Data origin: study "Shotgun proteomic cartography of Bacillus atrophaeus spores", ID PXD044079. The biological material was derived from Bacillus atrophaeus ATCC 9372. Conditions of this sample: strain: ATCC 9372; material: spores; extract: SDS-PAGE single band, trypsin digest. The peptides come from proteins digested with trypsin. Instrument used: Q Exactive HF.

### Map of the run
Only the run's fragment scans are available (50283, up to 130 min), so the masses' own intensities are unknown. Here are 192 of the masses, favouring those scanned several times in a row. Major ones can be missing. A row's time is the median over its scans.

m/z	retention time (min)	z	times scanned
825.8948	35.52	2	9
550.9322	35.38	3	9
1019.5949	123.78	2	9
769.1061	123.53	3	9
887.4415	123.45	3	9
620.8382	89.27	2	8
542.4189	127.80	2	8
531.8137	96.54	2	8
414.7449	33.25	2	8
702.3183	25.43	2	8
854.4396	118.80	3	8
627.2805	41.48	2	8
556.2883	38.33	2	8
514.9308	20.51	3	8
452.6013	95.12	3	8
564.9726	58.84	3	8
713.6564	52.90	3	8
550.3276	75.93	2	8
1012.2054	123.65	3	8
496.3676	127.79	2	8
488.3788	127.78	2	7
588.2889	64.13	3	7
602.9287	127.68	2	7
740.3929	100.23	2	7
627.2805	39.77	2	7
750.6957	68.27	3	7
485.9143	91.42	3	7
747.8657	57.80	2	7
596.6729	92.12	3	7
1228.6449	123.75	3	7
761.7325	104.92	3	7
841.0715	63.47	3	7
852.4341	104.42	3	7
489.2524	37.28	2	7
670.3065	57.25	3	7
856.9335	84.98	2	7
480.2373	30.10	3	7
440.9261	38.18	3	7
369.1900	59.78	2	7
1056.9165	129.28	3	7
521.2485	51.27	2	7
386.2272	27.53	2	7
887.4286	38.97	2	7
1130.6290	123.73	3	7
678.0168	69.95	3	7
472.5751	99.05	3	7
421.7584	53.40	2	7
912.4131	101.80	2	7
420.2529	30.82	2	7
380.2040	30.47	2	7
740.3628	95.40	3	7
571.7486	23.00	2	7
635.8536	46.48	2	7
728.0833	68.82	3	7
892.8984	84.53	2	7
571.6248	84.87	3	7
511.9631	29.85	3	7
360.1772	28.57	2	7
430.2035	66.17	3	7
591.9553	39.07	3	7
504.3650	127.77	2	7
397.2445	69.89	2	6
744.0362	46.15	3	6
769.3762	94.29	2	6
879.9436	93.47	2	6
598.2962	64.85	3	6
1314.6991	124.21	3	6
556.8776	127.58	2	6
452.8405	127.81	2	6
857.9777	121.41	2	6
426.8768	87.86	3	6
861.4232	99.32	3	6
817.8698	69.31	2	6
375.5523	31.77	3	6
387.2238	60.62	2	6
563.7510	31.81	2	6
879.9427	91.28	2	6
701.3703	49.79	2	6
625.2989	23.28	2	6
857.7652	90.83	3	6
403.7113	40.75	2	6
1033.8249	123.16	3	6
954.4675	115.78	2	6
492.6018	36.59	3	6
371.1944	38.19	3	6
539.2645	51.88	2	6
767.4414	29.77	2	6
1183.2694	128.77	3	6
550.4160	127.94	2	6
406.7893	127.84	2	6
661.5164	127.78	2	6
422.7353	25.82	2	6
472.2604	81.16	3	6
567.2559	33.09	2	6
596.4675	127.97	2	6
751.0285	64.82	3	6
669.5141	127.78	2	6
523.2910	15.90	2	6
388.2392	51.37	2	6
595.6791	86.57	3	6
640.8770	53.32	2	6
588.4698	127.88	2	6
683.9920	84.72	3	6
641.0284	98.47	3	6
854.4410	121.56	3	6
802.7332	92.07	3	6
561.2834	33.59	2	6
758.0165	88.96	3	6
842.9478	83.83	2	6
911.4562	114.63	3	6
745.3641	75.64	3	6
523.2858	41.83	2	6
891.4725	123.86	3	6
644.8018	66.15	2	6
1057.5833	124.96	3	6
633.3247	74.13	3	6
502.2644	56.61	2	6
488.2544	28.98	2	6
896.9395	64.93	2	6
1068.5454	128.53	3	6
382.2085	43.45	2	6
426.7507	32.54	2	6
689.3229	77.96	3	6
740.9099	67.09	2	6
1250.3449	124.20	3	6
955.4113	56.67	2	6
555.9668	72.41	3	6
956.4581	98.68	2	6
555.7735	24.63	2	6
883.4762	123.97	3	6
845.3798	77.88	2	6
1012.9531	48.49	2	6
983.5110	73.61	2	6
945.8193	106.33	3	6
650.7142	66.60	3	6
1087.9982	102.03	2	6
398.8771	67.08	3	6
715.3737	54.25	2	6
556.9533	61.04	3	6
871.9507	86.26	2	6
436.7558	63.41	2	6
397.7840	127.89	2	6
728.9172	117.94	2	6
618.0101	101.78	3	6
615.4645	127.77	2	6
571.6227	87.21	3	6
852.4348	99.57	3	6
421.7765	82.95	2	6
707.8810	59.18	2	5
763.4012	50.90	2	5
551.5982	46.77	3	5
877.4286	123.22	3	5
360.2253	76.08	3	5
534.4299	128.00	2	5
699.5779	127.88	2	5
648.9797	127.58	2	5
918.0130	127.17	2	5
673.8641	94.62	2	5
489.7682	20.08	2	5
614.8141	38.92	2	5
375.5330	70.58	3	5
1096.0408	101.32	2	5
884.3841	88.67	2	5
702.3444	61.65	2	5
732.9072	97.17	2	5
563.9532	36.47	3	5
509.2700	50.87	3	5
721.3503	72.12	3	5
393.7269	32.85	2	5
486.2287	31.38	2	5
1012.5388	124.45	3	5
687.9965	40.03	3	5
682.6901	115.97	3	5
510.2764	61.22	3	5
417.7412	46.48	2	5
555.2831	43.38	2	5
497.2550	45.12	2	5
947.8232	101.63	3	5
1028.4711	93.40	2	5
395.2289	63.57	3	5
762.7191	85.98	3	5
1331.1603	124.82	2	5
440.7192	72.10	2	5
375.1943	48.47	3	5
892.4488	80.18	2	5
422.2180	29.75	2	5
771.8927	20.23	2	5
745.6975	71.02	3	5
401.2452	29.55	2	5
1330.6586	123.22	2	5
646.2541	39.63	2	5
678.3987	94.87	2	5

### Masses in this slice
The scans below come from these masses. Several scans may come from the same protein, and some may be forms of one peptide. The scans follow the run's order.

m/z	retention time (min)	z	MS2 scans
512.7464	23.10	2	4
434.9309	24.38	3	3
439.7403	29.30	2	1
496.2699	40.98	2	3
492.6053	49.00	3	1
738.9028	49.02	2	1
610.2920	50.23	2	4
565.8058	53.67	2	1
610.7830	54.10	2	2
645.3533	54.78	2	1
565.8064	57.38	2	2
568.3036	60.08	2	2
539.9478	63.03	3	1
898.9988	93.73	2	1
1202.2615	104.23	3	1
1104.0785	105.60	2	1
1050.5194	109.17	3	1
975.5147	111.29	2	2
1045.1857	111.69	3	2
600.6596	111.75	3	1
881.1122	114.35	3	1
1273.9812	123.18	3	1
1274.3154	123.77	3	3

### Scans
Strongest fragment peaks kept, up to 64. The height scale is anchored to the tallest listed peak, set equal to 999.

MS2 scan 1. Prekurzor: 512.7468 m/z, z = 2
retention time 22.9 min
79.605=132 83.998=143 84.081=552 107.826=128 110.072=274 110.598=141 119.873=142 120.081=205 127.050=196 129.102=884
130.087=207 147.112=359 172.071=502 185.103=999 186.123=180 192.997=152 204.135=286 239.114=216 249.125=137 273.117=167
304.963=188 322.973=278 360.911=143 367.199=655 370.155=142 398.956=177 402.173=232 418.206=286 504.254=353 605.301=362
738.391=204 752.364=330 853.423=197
ID: GNTFTHYGK
P(correct): 99%
Peak assignments: 147.112 y1, 204.135 y2, 367.199 y3, 504.254 y4, 605.301 y5, 752.364 y6, 853.423 y7, 172.071 b2, 273.117 b3, 129.102 y1-18, 130.087 y1-17, 186.123 y2-18, 418.206 y7-18(2+), 402.173 b4-18, 239.114 TH internal, 249.125 TF internal, 84.081 imm(K-17), 110.072 imm(H), 120.081 imm(F)

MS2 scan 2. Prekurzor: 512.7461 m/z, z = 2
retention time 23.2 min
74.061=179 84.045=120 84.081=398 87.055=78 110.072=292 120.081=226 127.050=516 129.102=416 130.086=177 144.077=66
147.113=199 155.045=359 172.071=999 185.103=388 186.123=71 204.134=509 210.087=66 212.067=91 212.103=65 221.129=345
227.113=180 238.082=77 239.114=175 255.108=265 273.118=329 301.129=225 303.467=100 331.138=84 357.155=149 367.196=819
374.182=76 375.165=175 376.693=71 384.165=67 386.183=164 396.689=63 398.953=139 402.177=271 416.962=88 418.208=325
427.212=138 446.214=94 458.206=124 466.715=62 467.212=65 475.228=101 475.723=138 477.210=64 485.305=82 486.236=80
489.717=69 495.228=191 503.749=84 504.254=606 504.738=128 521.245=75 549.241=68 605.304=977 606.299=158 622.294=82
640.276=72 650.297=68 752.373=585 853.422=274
The same precursor as scan 1 and at about the same time. The peaks in common include that scan's b3, y1, y2, y3, y4, y5, y6 and y7.
ID: GNTFTHYGK
P(correct): 99%
Peak assignments: 147.113 y1, 204.134 y2, 367.196 y3, 504.254 y4, 605.304 y5, 752.373 y6, 376.693 y6(2+), 853.422 y7, 427.212 y7(2+), 172.071 b2, 273.118 b3, 521.245 b5, 129.102 y1-18, 130.086 y1-17, 186.123 y2-18, 418.208 y7-18(2+), 475.228 y8-18(2+), 475.723 y8-17(2+), 155.045 b2-17, 255.108 b3-18, 402.177 b4-18, 640.276 b6-18, 144.077 a2, 503.749 precursor-18(2+), 239.114 TH internal, 301.129 HY internal, 386.183 FTH internal, 74.061 imm(T), 84.081 imm(K-17), 87.055 imm(N), 110.072 imm(H), 120.081 imm(F)

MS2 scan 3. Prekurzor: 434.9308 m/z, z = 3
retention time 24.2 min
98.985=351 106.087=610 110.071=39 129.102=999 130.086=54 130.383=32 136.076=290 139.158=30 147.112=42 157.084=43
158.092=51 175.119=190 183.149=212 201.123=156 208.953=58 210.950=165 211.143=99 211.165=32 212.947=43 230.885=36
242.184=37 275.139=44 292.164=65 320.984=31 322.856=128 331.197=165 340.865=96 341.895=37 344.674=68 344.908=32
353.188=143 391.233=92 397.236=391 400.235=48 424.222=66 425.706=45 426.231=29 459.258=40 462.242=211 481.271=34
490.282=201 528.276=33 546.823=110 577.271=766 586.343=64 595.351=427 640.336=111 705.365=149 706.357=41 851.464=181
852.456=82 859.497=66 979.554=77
ID: IPLKYQTKPSK
P(correct): 99%
Peak assignments: 147.112 y1, 331.197 y3, 851.464 y7, 426.231 y7(2+), 979.554 y8, 490.282 y8(2+), 546.823 y9(2+), 595.351 y10(2+), 397.236 y10(3+), 211.143 b2, 129.102 y1-18, 130.086 y1-17, 481.271 y8-18(2+), 586.343 y10-18(2+), 183.149 a2, 136.076 imm(Y)

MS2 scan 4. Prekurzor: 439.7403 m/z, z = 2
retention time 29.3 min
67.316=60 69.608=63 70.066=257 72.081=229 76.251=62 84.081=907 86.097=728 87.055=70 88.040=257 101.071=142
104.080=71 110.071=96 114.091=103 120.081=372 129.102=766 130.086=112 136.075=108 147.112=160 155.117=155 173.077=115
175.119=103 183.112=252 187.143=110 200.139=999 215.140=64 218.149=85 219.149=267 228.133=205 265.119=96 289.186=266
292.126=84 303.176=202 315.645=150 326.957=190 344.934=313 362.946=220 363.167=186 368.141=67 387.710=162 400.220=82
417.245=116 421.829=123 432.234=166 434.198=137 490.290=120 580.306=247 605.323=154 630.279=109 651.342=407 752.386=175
ID: NLAYQAAK
P(correct): 99%
Peak assignments: 147.112 y1, 218.149 y2, 289.186 y3, 417.245 y4, 580.306 y5, 651.342 y6, 228.133 b2, 129.102 y1-18, 130.086 y1-17, 400.220 y4-17, 87.055 a1, 200.139 a2, 363.167 AYQ internal, 434.198 AYQA internal, 84.081 imm(K-17), 86.097 imm(L/I), 101.071 imm(Q), 136.075 imm(Y)

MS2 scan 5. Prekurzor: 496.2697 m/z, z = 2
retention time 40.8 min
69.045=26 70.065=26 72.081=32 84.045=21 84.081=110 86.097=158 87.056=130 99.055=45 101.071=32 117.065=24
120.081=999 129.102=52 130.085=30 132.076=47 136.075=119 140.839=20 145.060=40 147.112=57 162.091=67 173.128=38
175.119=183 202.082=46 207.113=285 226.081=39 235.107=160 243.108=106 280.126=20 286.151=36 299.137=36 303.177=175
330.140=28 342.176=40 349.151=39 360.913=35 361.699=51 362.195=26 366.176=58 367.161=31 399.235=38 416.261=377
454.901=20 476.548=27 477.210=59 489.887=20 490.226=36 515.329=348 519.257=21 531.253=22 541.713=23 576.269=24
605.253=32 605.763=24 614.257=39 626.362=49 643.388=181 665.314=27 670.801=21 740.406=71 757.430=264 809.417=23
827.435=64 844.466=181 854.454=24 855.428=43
ID: FSNQVIQR
P(correct): 99%
Peak assignments: 175.119 y1, 303.177 y2, 416.261 y3, 515.329 y4, 643.388 y5, 757.430 y6, 844.466 y7, 235.107 b2, 349.151 b3, 477.210 b4, 286.151 y2-17, 399.235 y3-17, 626.362 y5-17, 740.406 y6-17, 827.435 y7-17, 207.113 a2, 202.082 SN internal, 243.108 NQ internal, 330.140 SNQ internal, 342.176 NQV internal, 72.081 imm(V), 84.045 imm(Q-17), 86.097 imm(L/I), 87.056 imm(N), 101.071 imm(Q), 120.081 imm(F)

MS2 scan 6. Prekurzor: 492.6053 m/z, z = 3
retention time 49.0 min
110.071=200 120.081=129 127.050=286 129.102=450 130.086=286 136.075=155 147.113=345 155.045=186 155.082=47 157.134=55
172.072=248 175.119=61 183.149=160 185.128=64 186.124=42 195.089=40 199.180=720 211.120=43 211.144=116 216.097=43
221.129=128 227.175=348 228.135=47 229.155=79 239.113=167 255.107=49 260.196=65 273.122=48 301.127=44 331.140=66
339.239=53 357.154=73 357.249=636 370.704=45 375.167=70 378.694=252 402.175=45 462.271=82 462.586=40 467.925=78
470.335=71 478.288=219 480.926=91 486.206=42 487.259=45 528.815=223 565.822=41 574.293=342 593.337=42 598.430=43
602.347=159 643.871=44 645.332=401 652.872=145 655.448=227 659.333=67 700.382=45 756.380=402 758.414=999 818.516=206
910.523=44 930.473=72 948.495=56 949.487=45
Relative to scan 1, this peptide measures about 451.32 Da heavier. The peaks in common include scan 1's b2, b3 and y1. Moved by the same mass: that scan's y2 to 655.448 (y6 here), y3 to 818.516 (y7 here).
ID: GNTFTHYGKIPLK
P(correct): 99%
Peak assignments: 147.113 y1, 260.196 y2, 357.249 y3, 470.335 y4, 598.430 y5, 655.448 y6, 818.516 y7, 478.288 y8(2+), 528.815 y9(2+), 602.347 y10(2+), 652.872 y11(2+), 172.072 b2, 273.122 b3, 129.102 y1-18, 130.086 y1-17, 339.239 y3-18, 593.337 y10-18(2+), 643.871 y11-18(2+), 155.045 b2-17, 255.107 b3-18, 402.175 b4-18, 462.271 YGKI internal, 110.071 imm(H), 120.081 imm(F), 136.075 imm(Y)

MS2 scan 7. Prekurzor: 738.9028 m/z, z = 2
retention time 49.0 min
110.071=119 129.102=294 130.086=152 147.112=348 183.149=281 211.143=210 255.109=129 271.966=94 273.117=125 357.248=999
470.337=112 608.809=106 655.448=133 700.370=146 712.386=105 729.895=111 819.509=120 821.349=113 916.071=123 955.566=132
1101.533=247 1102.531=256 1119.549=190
ID: GNTFTHYGKIPLK at M+1
P(correct): 99%
Peak assignments: 147.112 y1, 357.248 y3, 470.337 y4, 655.448 y6, 955.566 y8, 273.117 b3, 821.349 b7, 1119.549 b10, 608.809 b11(2+), 129.102 y1-18, 130.086 y1-17, 255.109 b3-18, 1101.533 b10-18, 1102.531 b10-17, 729.895 precursor-17(2+), 183.149 IP-28 internal, 211.143 IP internal, 110.071 imm(H)

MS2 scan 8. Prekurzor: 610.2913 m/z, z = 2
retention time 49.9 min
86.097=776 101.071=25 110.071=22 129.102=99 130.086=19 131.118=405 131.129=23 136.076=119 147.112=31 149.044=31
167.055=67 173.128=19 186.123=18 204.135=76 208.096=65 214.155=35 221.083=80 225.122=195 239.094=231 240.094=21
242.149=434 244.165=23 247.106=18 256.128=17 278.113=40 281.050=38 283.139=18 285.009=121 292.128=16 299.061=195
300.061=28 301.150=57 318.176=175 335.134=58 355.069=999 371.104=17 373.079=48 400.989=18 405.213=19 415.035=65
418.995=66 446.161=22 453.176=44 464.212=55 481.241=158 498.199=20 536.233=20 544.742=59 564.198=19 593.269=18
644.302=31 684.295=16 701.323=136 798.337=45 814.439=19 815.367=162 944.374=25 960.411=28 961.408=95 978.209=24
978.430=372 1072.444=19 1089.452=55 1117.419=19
ID: LQYNGYYNGK
P(correct): 99%
Peak assignments: 147.112 y1, 204.135 y2, 318.176 y3, 481.241 y4, 644.302 y5, 701.323 y6, 815.367 y7, 978.430 y8, 242.149 b2, 405.213 b3, 129.102 y1-18, 130.086 y1-17, 186.123 y2-18, 301.150 y3-17, 464.212 y4-17, 684.295 y6-17, 798.337 y7-17, 961.408 y8-17, 1089.452 y9-17, 225.122 b2-17, 214.155 a2, 278.113 YN internal, 292.128 QY internal, 335.134 YNG internal, 498.199 YNGY internal, 86.097 imm(L/I), 101.071 imm(Q), 136.076 imm(Y)

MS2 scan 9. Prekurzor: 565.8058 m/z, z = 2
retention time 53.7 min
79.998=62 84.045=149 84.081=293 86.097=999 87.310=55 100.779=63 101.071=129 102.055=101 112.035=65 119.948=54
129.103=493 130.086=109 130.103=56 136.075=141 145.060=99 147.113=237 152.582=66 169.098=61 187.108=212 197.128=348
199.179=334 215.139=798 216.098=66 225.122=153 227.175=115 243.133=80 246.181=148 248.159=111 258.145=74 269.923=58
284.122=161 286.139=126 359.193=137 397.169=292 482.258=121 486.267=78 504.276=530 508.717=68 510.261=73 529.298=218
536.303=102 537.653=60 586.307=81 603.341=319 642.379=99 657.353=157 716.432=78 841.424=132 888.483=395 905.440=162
ID: EIDGLVGAQTK
P(correct): 99%
Peak assignments: 147.113 y1, 248.159 y2, 504.276 y5, 603.341 y6, 716.432 y7, 888.483 y9, 243.133 b2, 129.103 y1-18, 130.086 y1-17, 359.193 y3-17, 486.267 y5-18, 225.122 b2-18, 397.169 b4-18, 510.261 b5-18, 102.055 a1, 215.139 a2, 286.139 IDG internal, 84.045 imm(E-18), 84.081 imm(K-17), 86.097 imm(L/I), 101.071 imm(Q)

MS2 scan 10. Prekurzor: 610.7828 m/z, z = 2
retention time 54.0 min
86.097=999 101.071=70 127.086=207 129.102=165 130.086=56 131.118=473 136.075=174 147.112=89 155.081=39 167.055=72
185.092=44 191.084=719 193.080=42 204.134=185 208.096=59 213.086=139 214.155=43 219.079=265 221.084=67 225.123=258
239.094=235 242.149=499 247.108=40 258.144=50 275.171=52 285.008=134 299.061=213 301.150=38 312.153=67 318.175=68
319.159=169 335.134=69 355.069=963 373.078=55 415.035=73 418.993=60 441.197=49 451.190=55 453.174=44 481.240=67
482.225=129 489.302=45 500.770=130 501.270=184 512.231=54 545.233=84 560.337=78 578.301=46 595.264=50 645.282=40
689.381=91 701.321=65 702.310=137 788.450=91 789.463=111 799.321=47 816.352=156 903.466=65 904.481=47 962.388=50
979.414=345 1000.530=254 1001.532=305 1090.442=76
Against scan 8, the neutral mass is about 0.98 Da heavier. Shared peaks include that scan's b2, y1 and y2. Shifted by that mass: that scan's y3 to 319.159, y4 to 482.225, y5 to 645.282, y6 to 702.310, y7 to 816.352.
ID: LQYNGYYN(deam)GK
P(correct): 95%
Peak assignments: 147.112 y1, 204.134 y2, 319.159 y3, 482.225 y4, 645.282 y5, 702.310 y6, 816.352 y7, 979.414 y8, 242.149 b2, 129.102 y1-18, 130.086 y1-17, 301.150 y3-18, 799.321 y7-17, 962.388 y8-17, 1090.442 y9-17, 225.123 b2-17, 214.155 a2, 335.134 YNG internal, 86.097 imm(L/I), 101.071 imm(Q), 136.075 imm(Y)

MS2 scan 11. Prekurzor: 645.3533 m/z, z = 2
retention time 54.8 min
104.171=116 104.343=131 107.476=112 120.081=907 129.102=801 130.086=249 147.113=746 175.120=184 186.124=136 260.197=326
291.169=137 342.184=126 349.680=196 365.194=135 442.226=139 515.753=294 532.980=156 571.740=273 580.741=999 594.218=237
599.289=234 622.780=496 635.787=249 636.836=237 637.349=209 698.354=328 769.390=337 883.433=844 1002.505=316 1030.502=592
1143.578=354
ID: RQAENVANFLK
P(correct): 99%
Peak assignments: 147.113 y1, 260.197 y2, 599.289 b5, 698.354 b6, 349.680 b6(2+), 769.390 b7, 883.433 b8, 442.226 b8(2+), 1030.502 b9, 515.753 b9(2+), 1143.578 b10, 129.102 y1-18, 130.086 y1-17, 1002.505 a9, 636.836 precursor-17(2+), 120.081 imm(F)

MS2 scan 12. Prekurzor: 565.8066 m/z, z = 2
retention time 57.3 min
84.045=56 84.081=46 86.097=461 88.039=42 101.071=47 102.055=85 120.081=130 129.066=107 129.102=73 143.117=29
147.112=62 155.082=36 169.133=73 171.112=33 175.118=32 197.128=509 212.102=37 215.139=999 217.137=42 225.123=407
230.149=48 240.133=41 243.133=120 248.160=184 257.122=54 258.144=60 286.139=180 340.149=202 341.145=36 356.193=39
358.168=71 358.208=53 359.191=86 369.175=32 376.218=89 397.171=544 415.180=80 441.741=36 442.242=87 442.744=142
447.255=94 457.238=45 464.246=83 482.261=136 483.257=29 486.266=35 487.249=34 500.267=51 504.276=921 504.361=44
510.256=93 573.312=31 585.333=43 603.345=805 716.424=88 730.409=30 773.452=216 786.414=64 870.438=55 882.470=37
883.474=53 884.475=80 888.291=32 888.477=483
The same precursor as scan 9, but 4 min later. The peaks in common include that scan's b2, y1, y2, y5, y6, y7 and y9.
ID: EIDGLVGAQTK
P(correct): 99%
Peak assignments: 147.112 y1, 248.160 y2, 376.218 y3, 447.255 y4, 504.276 y5, 603.345 y6, 716.424 y7, 773.452 y8, 888.477 y9, 243.133 b2, 415.180 b4, 129.102 y1-18, 230.149 y2-18, 358.208 y3-18, 359.191 y3-17, 486.266 y5-18, 487.249 y5-17, 585.333 y6-18, 225.123 b2-18, 340.149 b3-18, 397.171 b4-18, 510.256 b5-18, 102.055 a1, 215.139 a2, 129.066 GA internal, 143.117 GL-28 internal, 171.112 GL internal, 257.122 GAQ internal, 286.139 IDG internal, 356.193 VGAQ internal, 84.045 imm(E-18), 84.081 imm(K-17), 86.097 imm(L/I), 88.039 imm(D), 101.071 imm(Q)

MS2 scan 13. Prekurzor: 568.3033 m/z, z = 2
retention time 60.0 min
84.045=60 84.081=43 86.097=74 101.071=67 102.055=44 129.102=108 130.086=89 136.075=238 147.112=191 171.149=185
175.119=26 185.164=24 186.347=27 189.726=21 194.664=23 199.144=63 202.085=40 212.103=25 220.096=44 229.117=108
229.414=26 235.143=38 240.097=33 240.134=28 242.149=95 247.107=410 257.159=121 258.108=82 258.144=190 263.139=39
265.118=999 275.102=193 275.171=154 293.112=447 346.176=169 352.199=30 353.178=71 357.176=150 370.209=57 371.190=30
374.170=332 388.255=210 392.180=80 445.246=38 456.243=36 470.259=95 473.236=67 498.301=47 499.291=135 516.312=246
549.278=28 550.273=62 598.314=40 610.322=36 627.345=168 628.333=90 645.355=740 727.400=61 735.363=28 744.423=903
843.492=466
ID: EYVVEQLQK
P(correct): 99%
Peak assignments: 147.112 y1, 275.171 y2, 388.255 y3, 516.312 y4, 645.355 y5, 744.423 y6, 843.492 y7, 293.112 b2, 392.180 b3, 129.102 y1-18, 130.086 y1-17, 257.159 y2-18, 258.144 y2-17, 498.301 y4-18, 499.291 y4-17, 627.345 y5-18, 628.333 y5-17, 727.400 y6-17, 275.102 b2-18, 374.170 b3-18, 473.236 b4-18, 102.055 a1, 265.118 a2, 171.149 VV-28 internal, 199.144 VV internal, 229.117 VE internal, 235.143 YV-28 internal, 240.097 EQ-18 internal, 242.149 QL internal, 258.108 EQ internal, 263.139 YV internal, 353.178 EQL-18 internal, 357.176 VEQ internal, 370.209 QLQ internal, 371.190 EQL internal, 456.243 VVEQ internal, 470.259 VEQL internal, 84.045 imm(E-18), 84.081 imm(K-17), 86.097 imm(L/I), 101.071 imm(Q), 136.075 imm(Y)

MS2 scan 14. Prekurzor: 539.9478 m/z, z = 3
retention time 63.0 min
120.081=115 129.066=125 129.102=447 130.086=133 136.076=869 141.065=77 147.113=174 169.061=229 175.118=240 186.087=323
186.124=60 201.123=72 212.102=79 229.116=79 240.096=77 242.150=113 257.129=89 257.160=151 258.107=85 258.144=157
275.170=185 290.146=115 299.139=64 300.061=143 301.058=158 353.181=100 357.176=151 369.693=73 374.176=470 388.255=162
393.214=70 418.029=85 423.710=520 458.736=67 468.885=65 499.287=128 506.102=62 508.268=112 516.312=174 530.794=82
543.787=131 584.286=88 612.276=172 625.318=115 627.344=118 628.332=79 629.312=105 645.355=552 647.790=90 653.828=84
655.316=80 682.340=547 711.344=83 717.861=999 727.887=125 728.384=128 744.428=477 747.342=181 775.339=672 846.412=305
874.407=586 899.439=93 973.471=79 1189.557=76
Compared with scan 13, the neutral mass is about 482.23 Da heavier. Recurring here: scan 13's y1, y2, y3, y4, y5 and y6. Shifted by that mass: that scan's b2 to 775.339 (b5 here), b3 to 874.407 (b6 here).
ID: YYREYVVEQLQK
P(correct): 99%
Peak assignments: 147.113 y1, 275.170 y2, 388.255 y3, 516.312 y4, 645.355 y5, 744.428 y6, 727.887 y11(2+), 612.276 b4, 775.339 b5, 874.407 b6, 973.471 b7, 129.102 y1-18, 130.086 y1-17, 257.160 y2-18, 258.144 y2-17, 499.287 y4-17, 627.344 y5-18, 628.332 y5-17, 299.139 a2, 747.342 a5, 846.412 a6, 357.176 VEQ internal, 136.076 imm(Y), 728.384 y11(2+) M+1

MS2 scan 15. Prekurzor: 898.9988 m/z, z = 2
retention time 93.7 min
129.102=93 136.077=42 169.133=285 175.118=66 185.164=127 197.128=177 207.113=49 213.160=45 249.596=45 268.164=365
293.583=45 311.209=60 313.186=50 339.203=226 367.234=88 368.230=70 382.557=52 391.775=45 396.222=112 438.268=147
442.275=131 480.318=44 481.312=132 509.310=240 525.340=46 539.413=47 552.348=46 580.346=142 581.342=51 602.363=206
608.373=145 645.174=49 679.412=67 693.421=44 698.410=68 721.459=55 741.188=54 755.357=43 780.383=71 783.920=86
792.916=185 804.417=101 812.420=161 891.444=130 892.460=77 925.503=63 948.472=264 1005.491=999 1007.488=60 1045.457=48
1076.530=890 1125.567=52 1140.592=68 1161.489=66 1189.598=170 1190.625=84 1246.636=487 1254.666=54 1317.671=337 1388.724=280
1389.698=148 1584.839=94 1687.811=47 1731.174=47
ID: VIPVAAGLAGGSSDAAATLR
P(correct): 99%
Peak assignments: 175.118 y1, 602.363 y6, 804.417 y8, 891.444 y9, 948.472 y10, 1005.491 y11, 1076.530 y12, 1189.598 y13, 1246.636 y14, 1317.671 y15, 1388.724 y16, 1584.839 y18, 792.916 y18(2+), 213.160 b2, 480.318 b5, 608.373 b7, 721.459 b8, 442.275 y4-18, 783.920 y18-18(2+), 185.164 a2, 169.133 PV-28 internal, 197.128 PV internal, 268.164 PVA internal, 313.186 AAGL internal, 339.203 PVAA internal, 396.222 PVAAG internal, 509.310 PVAAGL internal

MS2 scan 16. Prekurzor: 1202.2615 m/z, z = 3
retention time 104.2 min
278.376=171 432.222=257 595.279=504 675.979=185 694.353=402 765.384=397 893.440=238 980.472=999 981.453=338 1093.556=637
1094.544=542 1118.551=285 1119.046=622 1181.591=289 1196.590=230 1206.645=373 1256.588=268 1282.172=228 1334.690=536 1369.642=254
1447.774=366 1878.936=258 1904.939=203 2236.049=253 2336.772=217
ID: TPEKKPDAVAANM(ox)PGGFSNNDIQLLSQAVYGEAR
P(correct): 90%
Peak assignments: 432.222 y4, 595.279 y5, 694.353 y6, 765.384 y7, 893.440 y8, 980.472 y9, 1093.556 y10, 1206.645 y11, 1334.690 y12, 1447.774 y13, 2236.049 y21, 1118.551 y21(2+), 1369.642 y26(2+), 1256.588 b24(2+), 1196.590 precursor-17(3+), 1119.046 y21(2+) M+1

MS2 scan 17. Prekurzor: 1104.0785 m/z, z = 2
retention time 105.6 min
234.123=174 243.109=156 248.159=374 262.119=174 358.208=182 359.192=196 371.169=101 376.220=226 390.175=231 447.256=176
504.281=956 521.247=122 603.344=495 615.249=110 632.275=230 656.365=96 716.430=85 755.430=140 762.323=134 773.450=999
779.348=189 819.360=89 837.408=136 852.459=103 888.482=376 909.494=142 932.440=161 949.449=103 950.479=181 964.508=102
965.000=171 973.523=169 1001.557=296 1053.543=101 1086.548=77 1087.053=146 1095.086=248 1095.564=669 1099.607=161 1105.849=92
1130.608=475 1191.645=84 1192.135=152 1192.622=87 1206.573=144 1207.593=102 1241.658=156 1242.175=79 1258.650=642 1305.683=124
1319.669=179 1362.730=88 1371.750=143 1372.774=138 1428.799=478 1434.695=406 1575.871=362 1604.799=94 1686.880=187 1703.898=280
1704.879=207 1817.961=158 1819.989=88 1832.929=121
Against scan 12, the neutral mass is about 1076.54 Da heavier. Recurring here: scan 12's y2, y3, y4, y5, y6, y7, y8 and y9. Shifted by that mass: scan 12's b2 to 1319.669 (b11 here).
ID: NFQNQFGLKEIDGLVGAQTK
P(correct): 99%
Peak assignments: 248.159 y2, 376.220 y3, 447.256 y4, 504.281 y5, 603.344 y6, 716.430 y7, 773.450 y8, 888.482 y9, 1001.557 y10, 1130.608 y11, 1428.799 y14, 1575.871 y15, 852.459 y16(2+), 1817.961 y17, 909.494 y17(2+), 973.523 y18(2+), 262.119 b2, 390.175 b3, 632.275 b5, 779.348 b6, 949.449 b8, 1206.573 b10, 1319.669 b11, 1434.695 b12, 1604.799 b14, 1703.898 b15, 358.208 y3-18, 359.192 y3-17, 755.430 y8-18, 1241.658 y12-17, 964.508 y18-18(2+), 965.000 y18-17(2+), 615.249 b5-17, 762.323 b6-17, 932.440 b8-17, 1686.880 b15-17, 234.123 a2, 1095.086 precursor-18(2+), 1095.564 precursor-17(2+), 243.109 QN internal, 371.169 QNQ internal

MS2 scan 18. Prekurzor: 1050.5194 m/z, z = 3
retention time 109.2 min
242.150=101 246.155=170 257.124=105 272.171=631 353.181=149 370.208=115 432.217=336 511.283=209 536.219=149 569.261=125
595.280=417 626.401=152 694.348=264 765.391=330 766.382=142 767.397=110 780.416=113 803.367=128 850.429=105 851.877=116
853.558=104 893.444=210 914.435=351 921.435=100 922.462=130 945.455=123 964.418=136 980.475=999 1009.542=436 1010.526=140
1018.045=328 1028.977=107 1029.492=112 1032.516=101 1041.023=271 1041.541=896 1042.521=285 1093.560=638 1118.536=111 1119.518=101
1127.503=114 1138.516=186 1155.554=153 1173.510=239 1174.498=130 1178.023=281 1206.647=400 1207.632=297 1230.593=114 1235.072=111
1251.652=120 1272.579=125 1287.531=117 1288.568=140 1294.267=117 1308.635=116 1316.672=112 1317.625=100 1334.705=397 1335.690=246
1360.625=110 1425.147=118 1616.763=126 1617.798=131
Relative to scan 16, the neutral mass is about 455.23 Da lighter. The peaks in common include that scan's y6, y7, y8, y9, y10, y11, y12 and y21(2+). Shifted by that mass, divided by the ion's charge: that scan's b24(2+) to 1028.977 (b20(2+) here).
ID: KPDAVAANM(ox)PGGFSNNDIQLLSQAVYGEAR
P(correct): 99%
Peak assignments: 246.155 y2, 432.217 y4, 595.280 y5, 694.348 y6, 765.391 y7, 893.444 y8, 980.475 y9, 1093.560 y10, 1206.647 y11, 1334.705 y12, 1118.536 y21(2+), 511.283 b5, 767.397 b8, 914.435 b9, 1272.579 b13, 851.877 b17(2+), 1028.977 b20(2+), 1316.672 y12-18, 1032.516 y19-18(2+), 242.150 IQ internal, 257.124 AAN internal

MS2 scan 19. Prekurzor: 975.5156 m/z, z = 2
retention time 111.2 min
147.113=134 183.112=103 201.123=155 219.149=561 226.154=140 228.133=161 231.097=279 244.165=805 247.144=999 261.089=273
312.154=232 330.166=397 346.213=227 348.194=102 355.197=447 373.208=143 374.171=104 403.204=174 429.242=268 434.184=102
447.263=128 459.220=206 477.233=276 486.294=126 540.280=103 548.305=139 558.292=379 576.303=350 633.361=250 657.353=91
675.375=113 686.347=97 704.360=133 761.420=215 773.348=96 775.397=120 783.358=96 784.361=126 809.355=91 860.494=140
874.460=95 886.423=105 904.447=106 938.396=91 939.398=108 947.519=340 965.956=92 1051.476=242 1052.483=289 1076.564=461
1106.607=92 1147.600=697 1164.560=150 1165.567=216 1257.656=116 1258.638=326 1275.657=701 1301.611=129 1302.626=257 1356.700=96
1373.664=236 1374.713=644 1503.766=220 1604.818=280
ID: VFVTEVQAESVQFLEPK
P(correct): 99%
Peak assignments: 147.113 y1, 244.165 y2, 373.208 y3, 486.294 y4, 633.361 y5, 761.420 y6, 860.494 y7, 947.519 y8, 1076.564 y9, 1147.600 y10, 1275.657 y11, 1374.713 y12, 1503.766 y13, 1604.818 y14, 247.144 b2, 346.213 b3, 447.263 b4, 576.303 b5, 675.375 b6, 874.460 b8, 226.154 y2-18, 355.197 y3-18, 1257.656 y11-18, 1258.638 y11-17, 558.292 b5-18, 219.149 a2, 548.305 a5, 183.112 VT-18 internal, 201.123 VT internal, 228.133 VQ internal, 231.097 TE internal, 312.154 VTE-18 internal, 330.166 VTE internal, 348.194 FVT internal, 477.233 FVTE internal
Further peaks fit a co-eluting peptide: MSGWLAHILEQYDNNR, 2+, precursor 973.96. Ions: 403.204 y3, 783.358 b7, 809.355 y6, 938.396 y7, 1051.476 y8, 1164.560 y9

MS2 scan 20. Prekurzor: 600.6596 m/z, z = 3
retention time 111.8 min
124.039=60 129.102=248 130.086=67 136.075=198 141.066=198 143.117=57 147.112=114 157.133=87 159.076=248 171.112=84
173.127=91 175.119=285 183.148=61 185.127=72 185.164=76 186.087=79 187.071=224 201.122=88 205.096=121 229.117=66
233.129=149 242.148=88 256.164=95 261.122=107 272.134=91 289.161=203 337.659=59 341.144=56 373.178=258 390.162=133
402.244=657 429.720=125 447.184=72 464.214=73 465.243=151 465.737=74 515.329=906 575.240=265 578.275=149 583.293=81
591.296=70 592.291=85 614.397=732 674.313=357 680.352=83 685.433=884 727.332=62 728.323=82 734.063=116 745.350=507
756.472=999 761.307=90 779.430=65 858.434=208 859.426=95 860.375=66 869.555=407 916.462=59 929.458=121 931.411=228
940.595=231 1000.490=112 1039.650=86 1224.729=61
ID: GEPYEGQVAIAAVILNR
P(correct): 99%
Peak assignments: 175.119 y1, 289.161 y2, 402.244 y3, 515.329 y4, 614.397 y5, 685.433 y6, 756.472 y7, 869.555 y8, 940.595 y9, 1039.650 y10, 1224.729 y12, 187.071 b2, 447.184 b4, 761.307 b7, 860.375 b8, 931.411 b9, 272.134 y2-17, 159.076 a2, 143.117 VA-28 internal, 157.133 AI-28 internal, 171.112 VA internal, 185.127 AI internal, 186.087 GQ internal, 233.129 PY-28 internal, 242.148 AAV internal, 256.164 AIA internal, 261.122 PY internal, 390.162 EPY internal, 575.240 PYEGQ internal, 674.313 PYEGQV internal, 136.075 imm(Y)

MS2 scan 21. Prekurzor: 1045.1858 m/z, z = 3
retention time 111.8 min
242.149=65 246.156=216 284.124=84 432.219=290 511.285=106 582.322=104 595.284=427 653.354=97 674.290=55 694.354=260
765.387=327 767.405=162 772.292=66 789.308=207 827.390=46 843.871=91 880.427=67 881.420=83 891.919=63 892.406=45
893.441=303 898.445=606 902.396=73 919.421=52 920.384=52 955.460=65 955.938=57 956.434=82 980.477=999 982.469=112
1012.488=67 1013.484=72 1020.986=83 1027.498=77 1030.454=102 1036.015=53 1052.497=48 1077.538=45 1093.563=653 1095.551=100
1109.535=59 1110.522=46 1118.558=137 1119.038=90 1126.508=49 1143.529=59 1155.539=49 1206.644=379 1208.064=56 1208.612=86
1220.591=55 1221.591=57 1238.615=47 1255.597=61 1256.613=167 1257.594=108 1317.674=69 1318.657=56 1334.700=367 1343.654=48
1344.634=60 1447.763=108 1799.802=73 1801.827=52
Against scan 18, this peptide measures about 16.00 Da lighter. Recurring here: scan 18's y6, y7, y8, y9, y10, y11, y12 and y21(2+). Shifted by that mass, divided by the ion's charge: scan 18's b9 to 898.445, b17(2+) to 843.871, b20(2+) to 1020.986.
ID: KPDAVAANMPGGFSNNDIQLLSQAVYGEAR
P(correct): 99%
Peak assignments: 246.156 y2, 432.219 y4, 595.284 y5, 694.354 y6, 765.387 y7, 893.441 y8, 980.477 y9, 1093.563 y10, 1206.644 y11, 1334.700 y12, 1447.763 y13, 1118.558 y21(2+), 511.285 b5, 582.322 b6, 653.354 b7, 767.405 b8, 898.445 b9, 1109.535 b12, 1256.613 b13, 1343.654 b14, 843.871 b17(2+), 1799.802 b18, 1020.986 b20(2+), 1077.538 b21(2+), 1220.591 b24(2+), 1317.674 y12-17, 880.427 b9-18, 881.420 b9-17, 1238.615 b13-18, 891.919 b18-17(2+), 955.460 b19-18(2+), 955.938 b19-17(2+), 1012.488 b20-17(2+), 242.149 IQ internal, 284.124 PDA internal, 956.434 b19-17(2+) M+1

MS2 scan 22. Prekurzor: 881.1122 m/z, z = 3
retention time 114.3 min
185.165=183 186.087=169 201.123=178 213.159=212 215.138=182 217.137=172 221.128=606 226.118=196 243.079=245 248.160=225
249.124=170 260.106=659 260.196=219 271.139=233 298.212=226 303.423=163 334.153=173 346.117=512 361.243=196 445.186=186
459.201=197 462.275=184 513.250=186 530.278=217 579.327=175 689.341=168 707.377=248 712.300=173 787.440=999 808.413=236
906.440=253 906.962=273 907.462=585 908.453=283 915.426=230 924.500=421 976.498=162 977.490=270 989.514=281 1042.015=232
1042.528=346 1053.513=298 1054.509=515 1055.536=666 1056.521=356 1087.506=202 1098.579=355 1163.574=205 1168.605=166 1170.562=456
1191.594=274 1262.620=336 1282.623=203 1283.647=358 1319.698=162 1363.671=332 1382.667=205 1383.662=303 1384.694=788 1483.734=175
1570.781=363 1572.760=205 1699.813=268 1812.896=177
ID: VC(cam)GQLGNVLESVTLDMHPEVAMIK at M+1
P(correct): 99%
Peak assignments: 260.196 y2, 462.275 y4, 787.440 y7, 924.500 y8, 1055.536 y9, 1170.562 y10, 1283.647 y11, 1384.694 y12, 1570.781 y14, 1699.813 y15, 1812.896 y16, 906.962 y16(2+), 1042.015 y19(2+), 1098.579 y20(2+), 260.106 b2, 445.186 b4, 907.462 y8-17, 1262.620 y23-17(2+), 712.300 b7-17, 1053.513 b10-17, 185.165 VL-28 internal, 186.087 GQ internal, 201.123 VT internal, 213.159 VL internal, 215.138 TL internal, 271.139 GNV internal, 346.117 C(cam)GQ internal, 459.201 C(cam)GQL internal, 1054.509 b10-17 M+1

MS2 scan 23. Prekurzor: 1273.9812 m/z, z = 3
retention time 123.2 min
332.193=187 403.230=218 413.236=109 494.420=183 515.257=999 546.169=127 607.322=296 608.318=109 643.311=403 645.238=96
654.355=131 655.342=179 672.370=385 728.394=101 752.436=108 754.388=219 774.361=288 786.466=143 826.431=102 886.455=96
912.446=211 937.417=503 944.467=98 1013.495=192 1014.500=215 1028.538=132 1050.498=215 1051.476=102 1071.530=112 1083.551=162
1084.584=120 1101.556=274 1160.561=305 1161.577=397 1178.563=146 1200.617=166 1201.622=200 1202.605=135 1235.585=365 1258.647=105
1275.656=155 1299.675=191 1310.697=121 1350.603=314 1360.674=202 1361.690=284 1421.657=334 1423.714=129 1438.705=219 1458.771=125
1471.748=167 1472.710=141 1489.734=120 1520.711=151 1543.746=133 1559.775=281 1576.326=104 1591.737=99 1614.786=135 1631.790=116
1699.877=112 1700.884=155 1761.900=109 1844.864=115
ID: INSPLFPNTVAGVIFEPLAFTAVADGQIYMQPNER
P(correct): 90%
Peak assignments: 515.257 y4, 643.311 y5, 774.361 y6, 937.417 y7, 1050.498 y8, 1178.563 y9, 1235.585 y10, 1350.603 y11, 1421.657 y12, 1520.711 y13, 1591.737 y14, 672.370 b6, 1310.697 b13, 1699.877 b16, 1160.561 y9-18, 1360.674 y25-17(2+), 654.355 b6-18, 655.342 b6-17, 1700.884 b16 M+1
Further peaks fit a co-eluting peptide: VIAEMGGKDTVVVDEDADVELAAQSIFTSAFGFAGQK, 3+, precursor 1272.63. Ions: 332.193 y3, 403.230 y4, 413.236 b4, 607.322 y6, 754.388 y7, 1013.495 y10, 1101.556 b11, 1200.617 b12, 1559.775 y15, 1844.864 b18

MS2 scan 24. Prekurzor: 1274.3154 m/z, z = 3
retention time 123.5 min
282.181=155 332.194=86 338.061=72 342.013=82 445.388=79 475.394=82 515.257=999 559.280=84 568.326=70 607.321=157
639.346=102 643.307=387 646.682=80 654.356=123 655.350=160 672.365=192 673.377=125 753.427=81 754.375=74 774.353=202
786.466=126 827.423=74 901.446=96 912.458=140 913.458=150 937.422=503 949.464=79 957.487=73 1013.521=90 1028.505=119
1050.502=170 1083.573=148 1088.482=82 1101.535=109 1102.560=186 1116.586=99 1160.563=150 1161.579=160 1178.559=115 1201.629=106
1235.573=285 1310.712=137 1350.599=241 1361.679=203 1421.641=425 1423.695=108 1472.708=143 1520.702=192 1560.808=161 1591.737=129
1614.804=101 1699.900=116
ID: INSPLFPNTVAGVIFEPLAFTAVADGQIYMQPNER at M+1
P(correct): 90%
Peak assignments: 515.257 y4, 643.307 y5, 774.353 y6, 937.422 y7, 1050.502 y8, 1178.559 y9, 1235.573 y10, 1350.599 y11, 1421.641 y12, 1520.702 y13, 1591.737 y14, 672.365 b6, 1083.573 b10, 1310.712 b13, 1699.900 b16, 1160.563 y9-18, 654.356 b6-18, 655.350 b6-17, 282.181 PLA internal, 332.194 LAF internal

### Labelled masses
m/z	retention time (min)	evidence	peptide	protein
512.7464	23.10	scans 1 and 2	GNTFTHYGK	Spore cortex-lytic enzyme (A0ABM5LYN7)
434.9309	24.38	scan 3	IPLKYQTKPSK	Spore cortex-lytic enzyme (A0ABM5LYN7)
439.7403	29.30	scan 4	NLAYQAAK	ipk
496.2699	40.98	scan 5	FSNQVIQR	Spore cortex-lytic enzyme (A0ABM5LYN7)
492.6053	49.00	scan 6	GNTFTHYGKIPLK	Spore cortex-lytic enzyme (A0ABM5LYN7)
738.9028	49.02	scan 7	GNTFTHYGKIPLK at M+1	Spore cortex-lytic enzyme (A0ABM5LYN7)
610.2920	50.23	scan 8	LQYNGYYNGK	Spore cortex-lytic enzyme (A0ABM5LYN7)
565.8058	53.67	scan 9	EIDGLVGAQTK	Spore cortex-lytic enzyme (A0ABM5LYN7)
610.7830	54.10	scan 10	LQYNGYYN(deam)GK	Spore cortex-lytic enzyme (A0ABM5LYN7)
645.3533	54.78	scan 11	RQAENVANFLK	Single-stranded DNA-binding protein (A0ABM5M319)
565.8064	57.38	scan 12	EIDGLVGAQTK	Spore cortex-lytic enzyme (A0ABM5LYN7)
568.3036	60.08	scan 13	EYVVEQLQK	Spore cortex-lytic enzyme (A0ABM5LYN7)
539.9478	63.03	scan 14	YYREYVVEQLQK	Spore cortex-lytic enzyme (A0ABM5LYN7)
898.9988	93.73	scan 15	VIPVAAGLAGGSSDAAATLR	ipk
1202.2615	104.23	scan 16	TPEKKPDAVAANM(ox)PGGFSNNDIQLLSQAVYGEAR	Spore cortex-lytic enzyme (A0ABM5LYN7)
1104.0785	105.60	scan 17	NFQNQFGLKEIDGLVGAQTK	Spore cortex-lytic enzyme (A0ABM5LYN7)
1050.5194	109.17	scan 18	KPDAVAANM(ox)PGGFSNNDIQLLSQAVYGEAR	Spore cortex-lytic enzyme (A0ABM5LYN7)
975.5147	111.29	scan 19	VFVTEVQAESVQFLEPK	Single-stranded DNA-binding protein (A0ABM5M319)
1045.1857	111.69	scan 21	KPDAVAANMPGGFSNNDIQLLSQAVYGEAR	Spore cortex-lytic enzyme (A0ABM5LYN7)
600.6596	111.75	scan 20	GEPYEGQVAIAAVILNR	Spore cortex-lytic enzyme (A0ABM5LYN7)
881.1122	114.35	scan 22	VC(cam)GQLGNVLESVTLDMHPEVAMIK at M+1	ipk
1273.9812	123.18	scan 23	INSPLFPNTVAGVIFEPLAFTAVADGQIYMQPNER	Spore cortex-lytic enzyme (A0ABM5LYN7)
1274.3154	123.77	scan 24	INSPLFPNTVAGVIFEPLAFTAVADGQIYMQPNER at M+1	Spore cortex-lytic enzyme (A0ABM5LYN7)

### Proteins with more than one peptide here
- Scans 1, 2, 3, 5, 6, 7, 8, 9, 10, 12, 13, 14, 16, 17, 18, 20, 21, 23 and 24: 13 peptides of Spore cortex-lytic enzyme (BATR1942_09345, A0ABM5LYN7). These scans cover residues 30-37, 51-60, 75-94, 103-134 and 176-261 of its 309 residues.
- Scans 4, 15 and 22: 3 peptides of 4-diphosphocytidyl-2-C-methyl-D-erythritol kinase (ipk, A0ABM5M399). These scans cover residues 66-73, 92-111 and 209-232 of its 289 residues.
- Scans 11 and 19: 2 peptides of Single-stranded DNA-binding protein (BATR1942_18525, A0ABM5M319). These scans cover residues 56-66 and 90-106 of its 171 residues.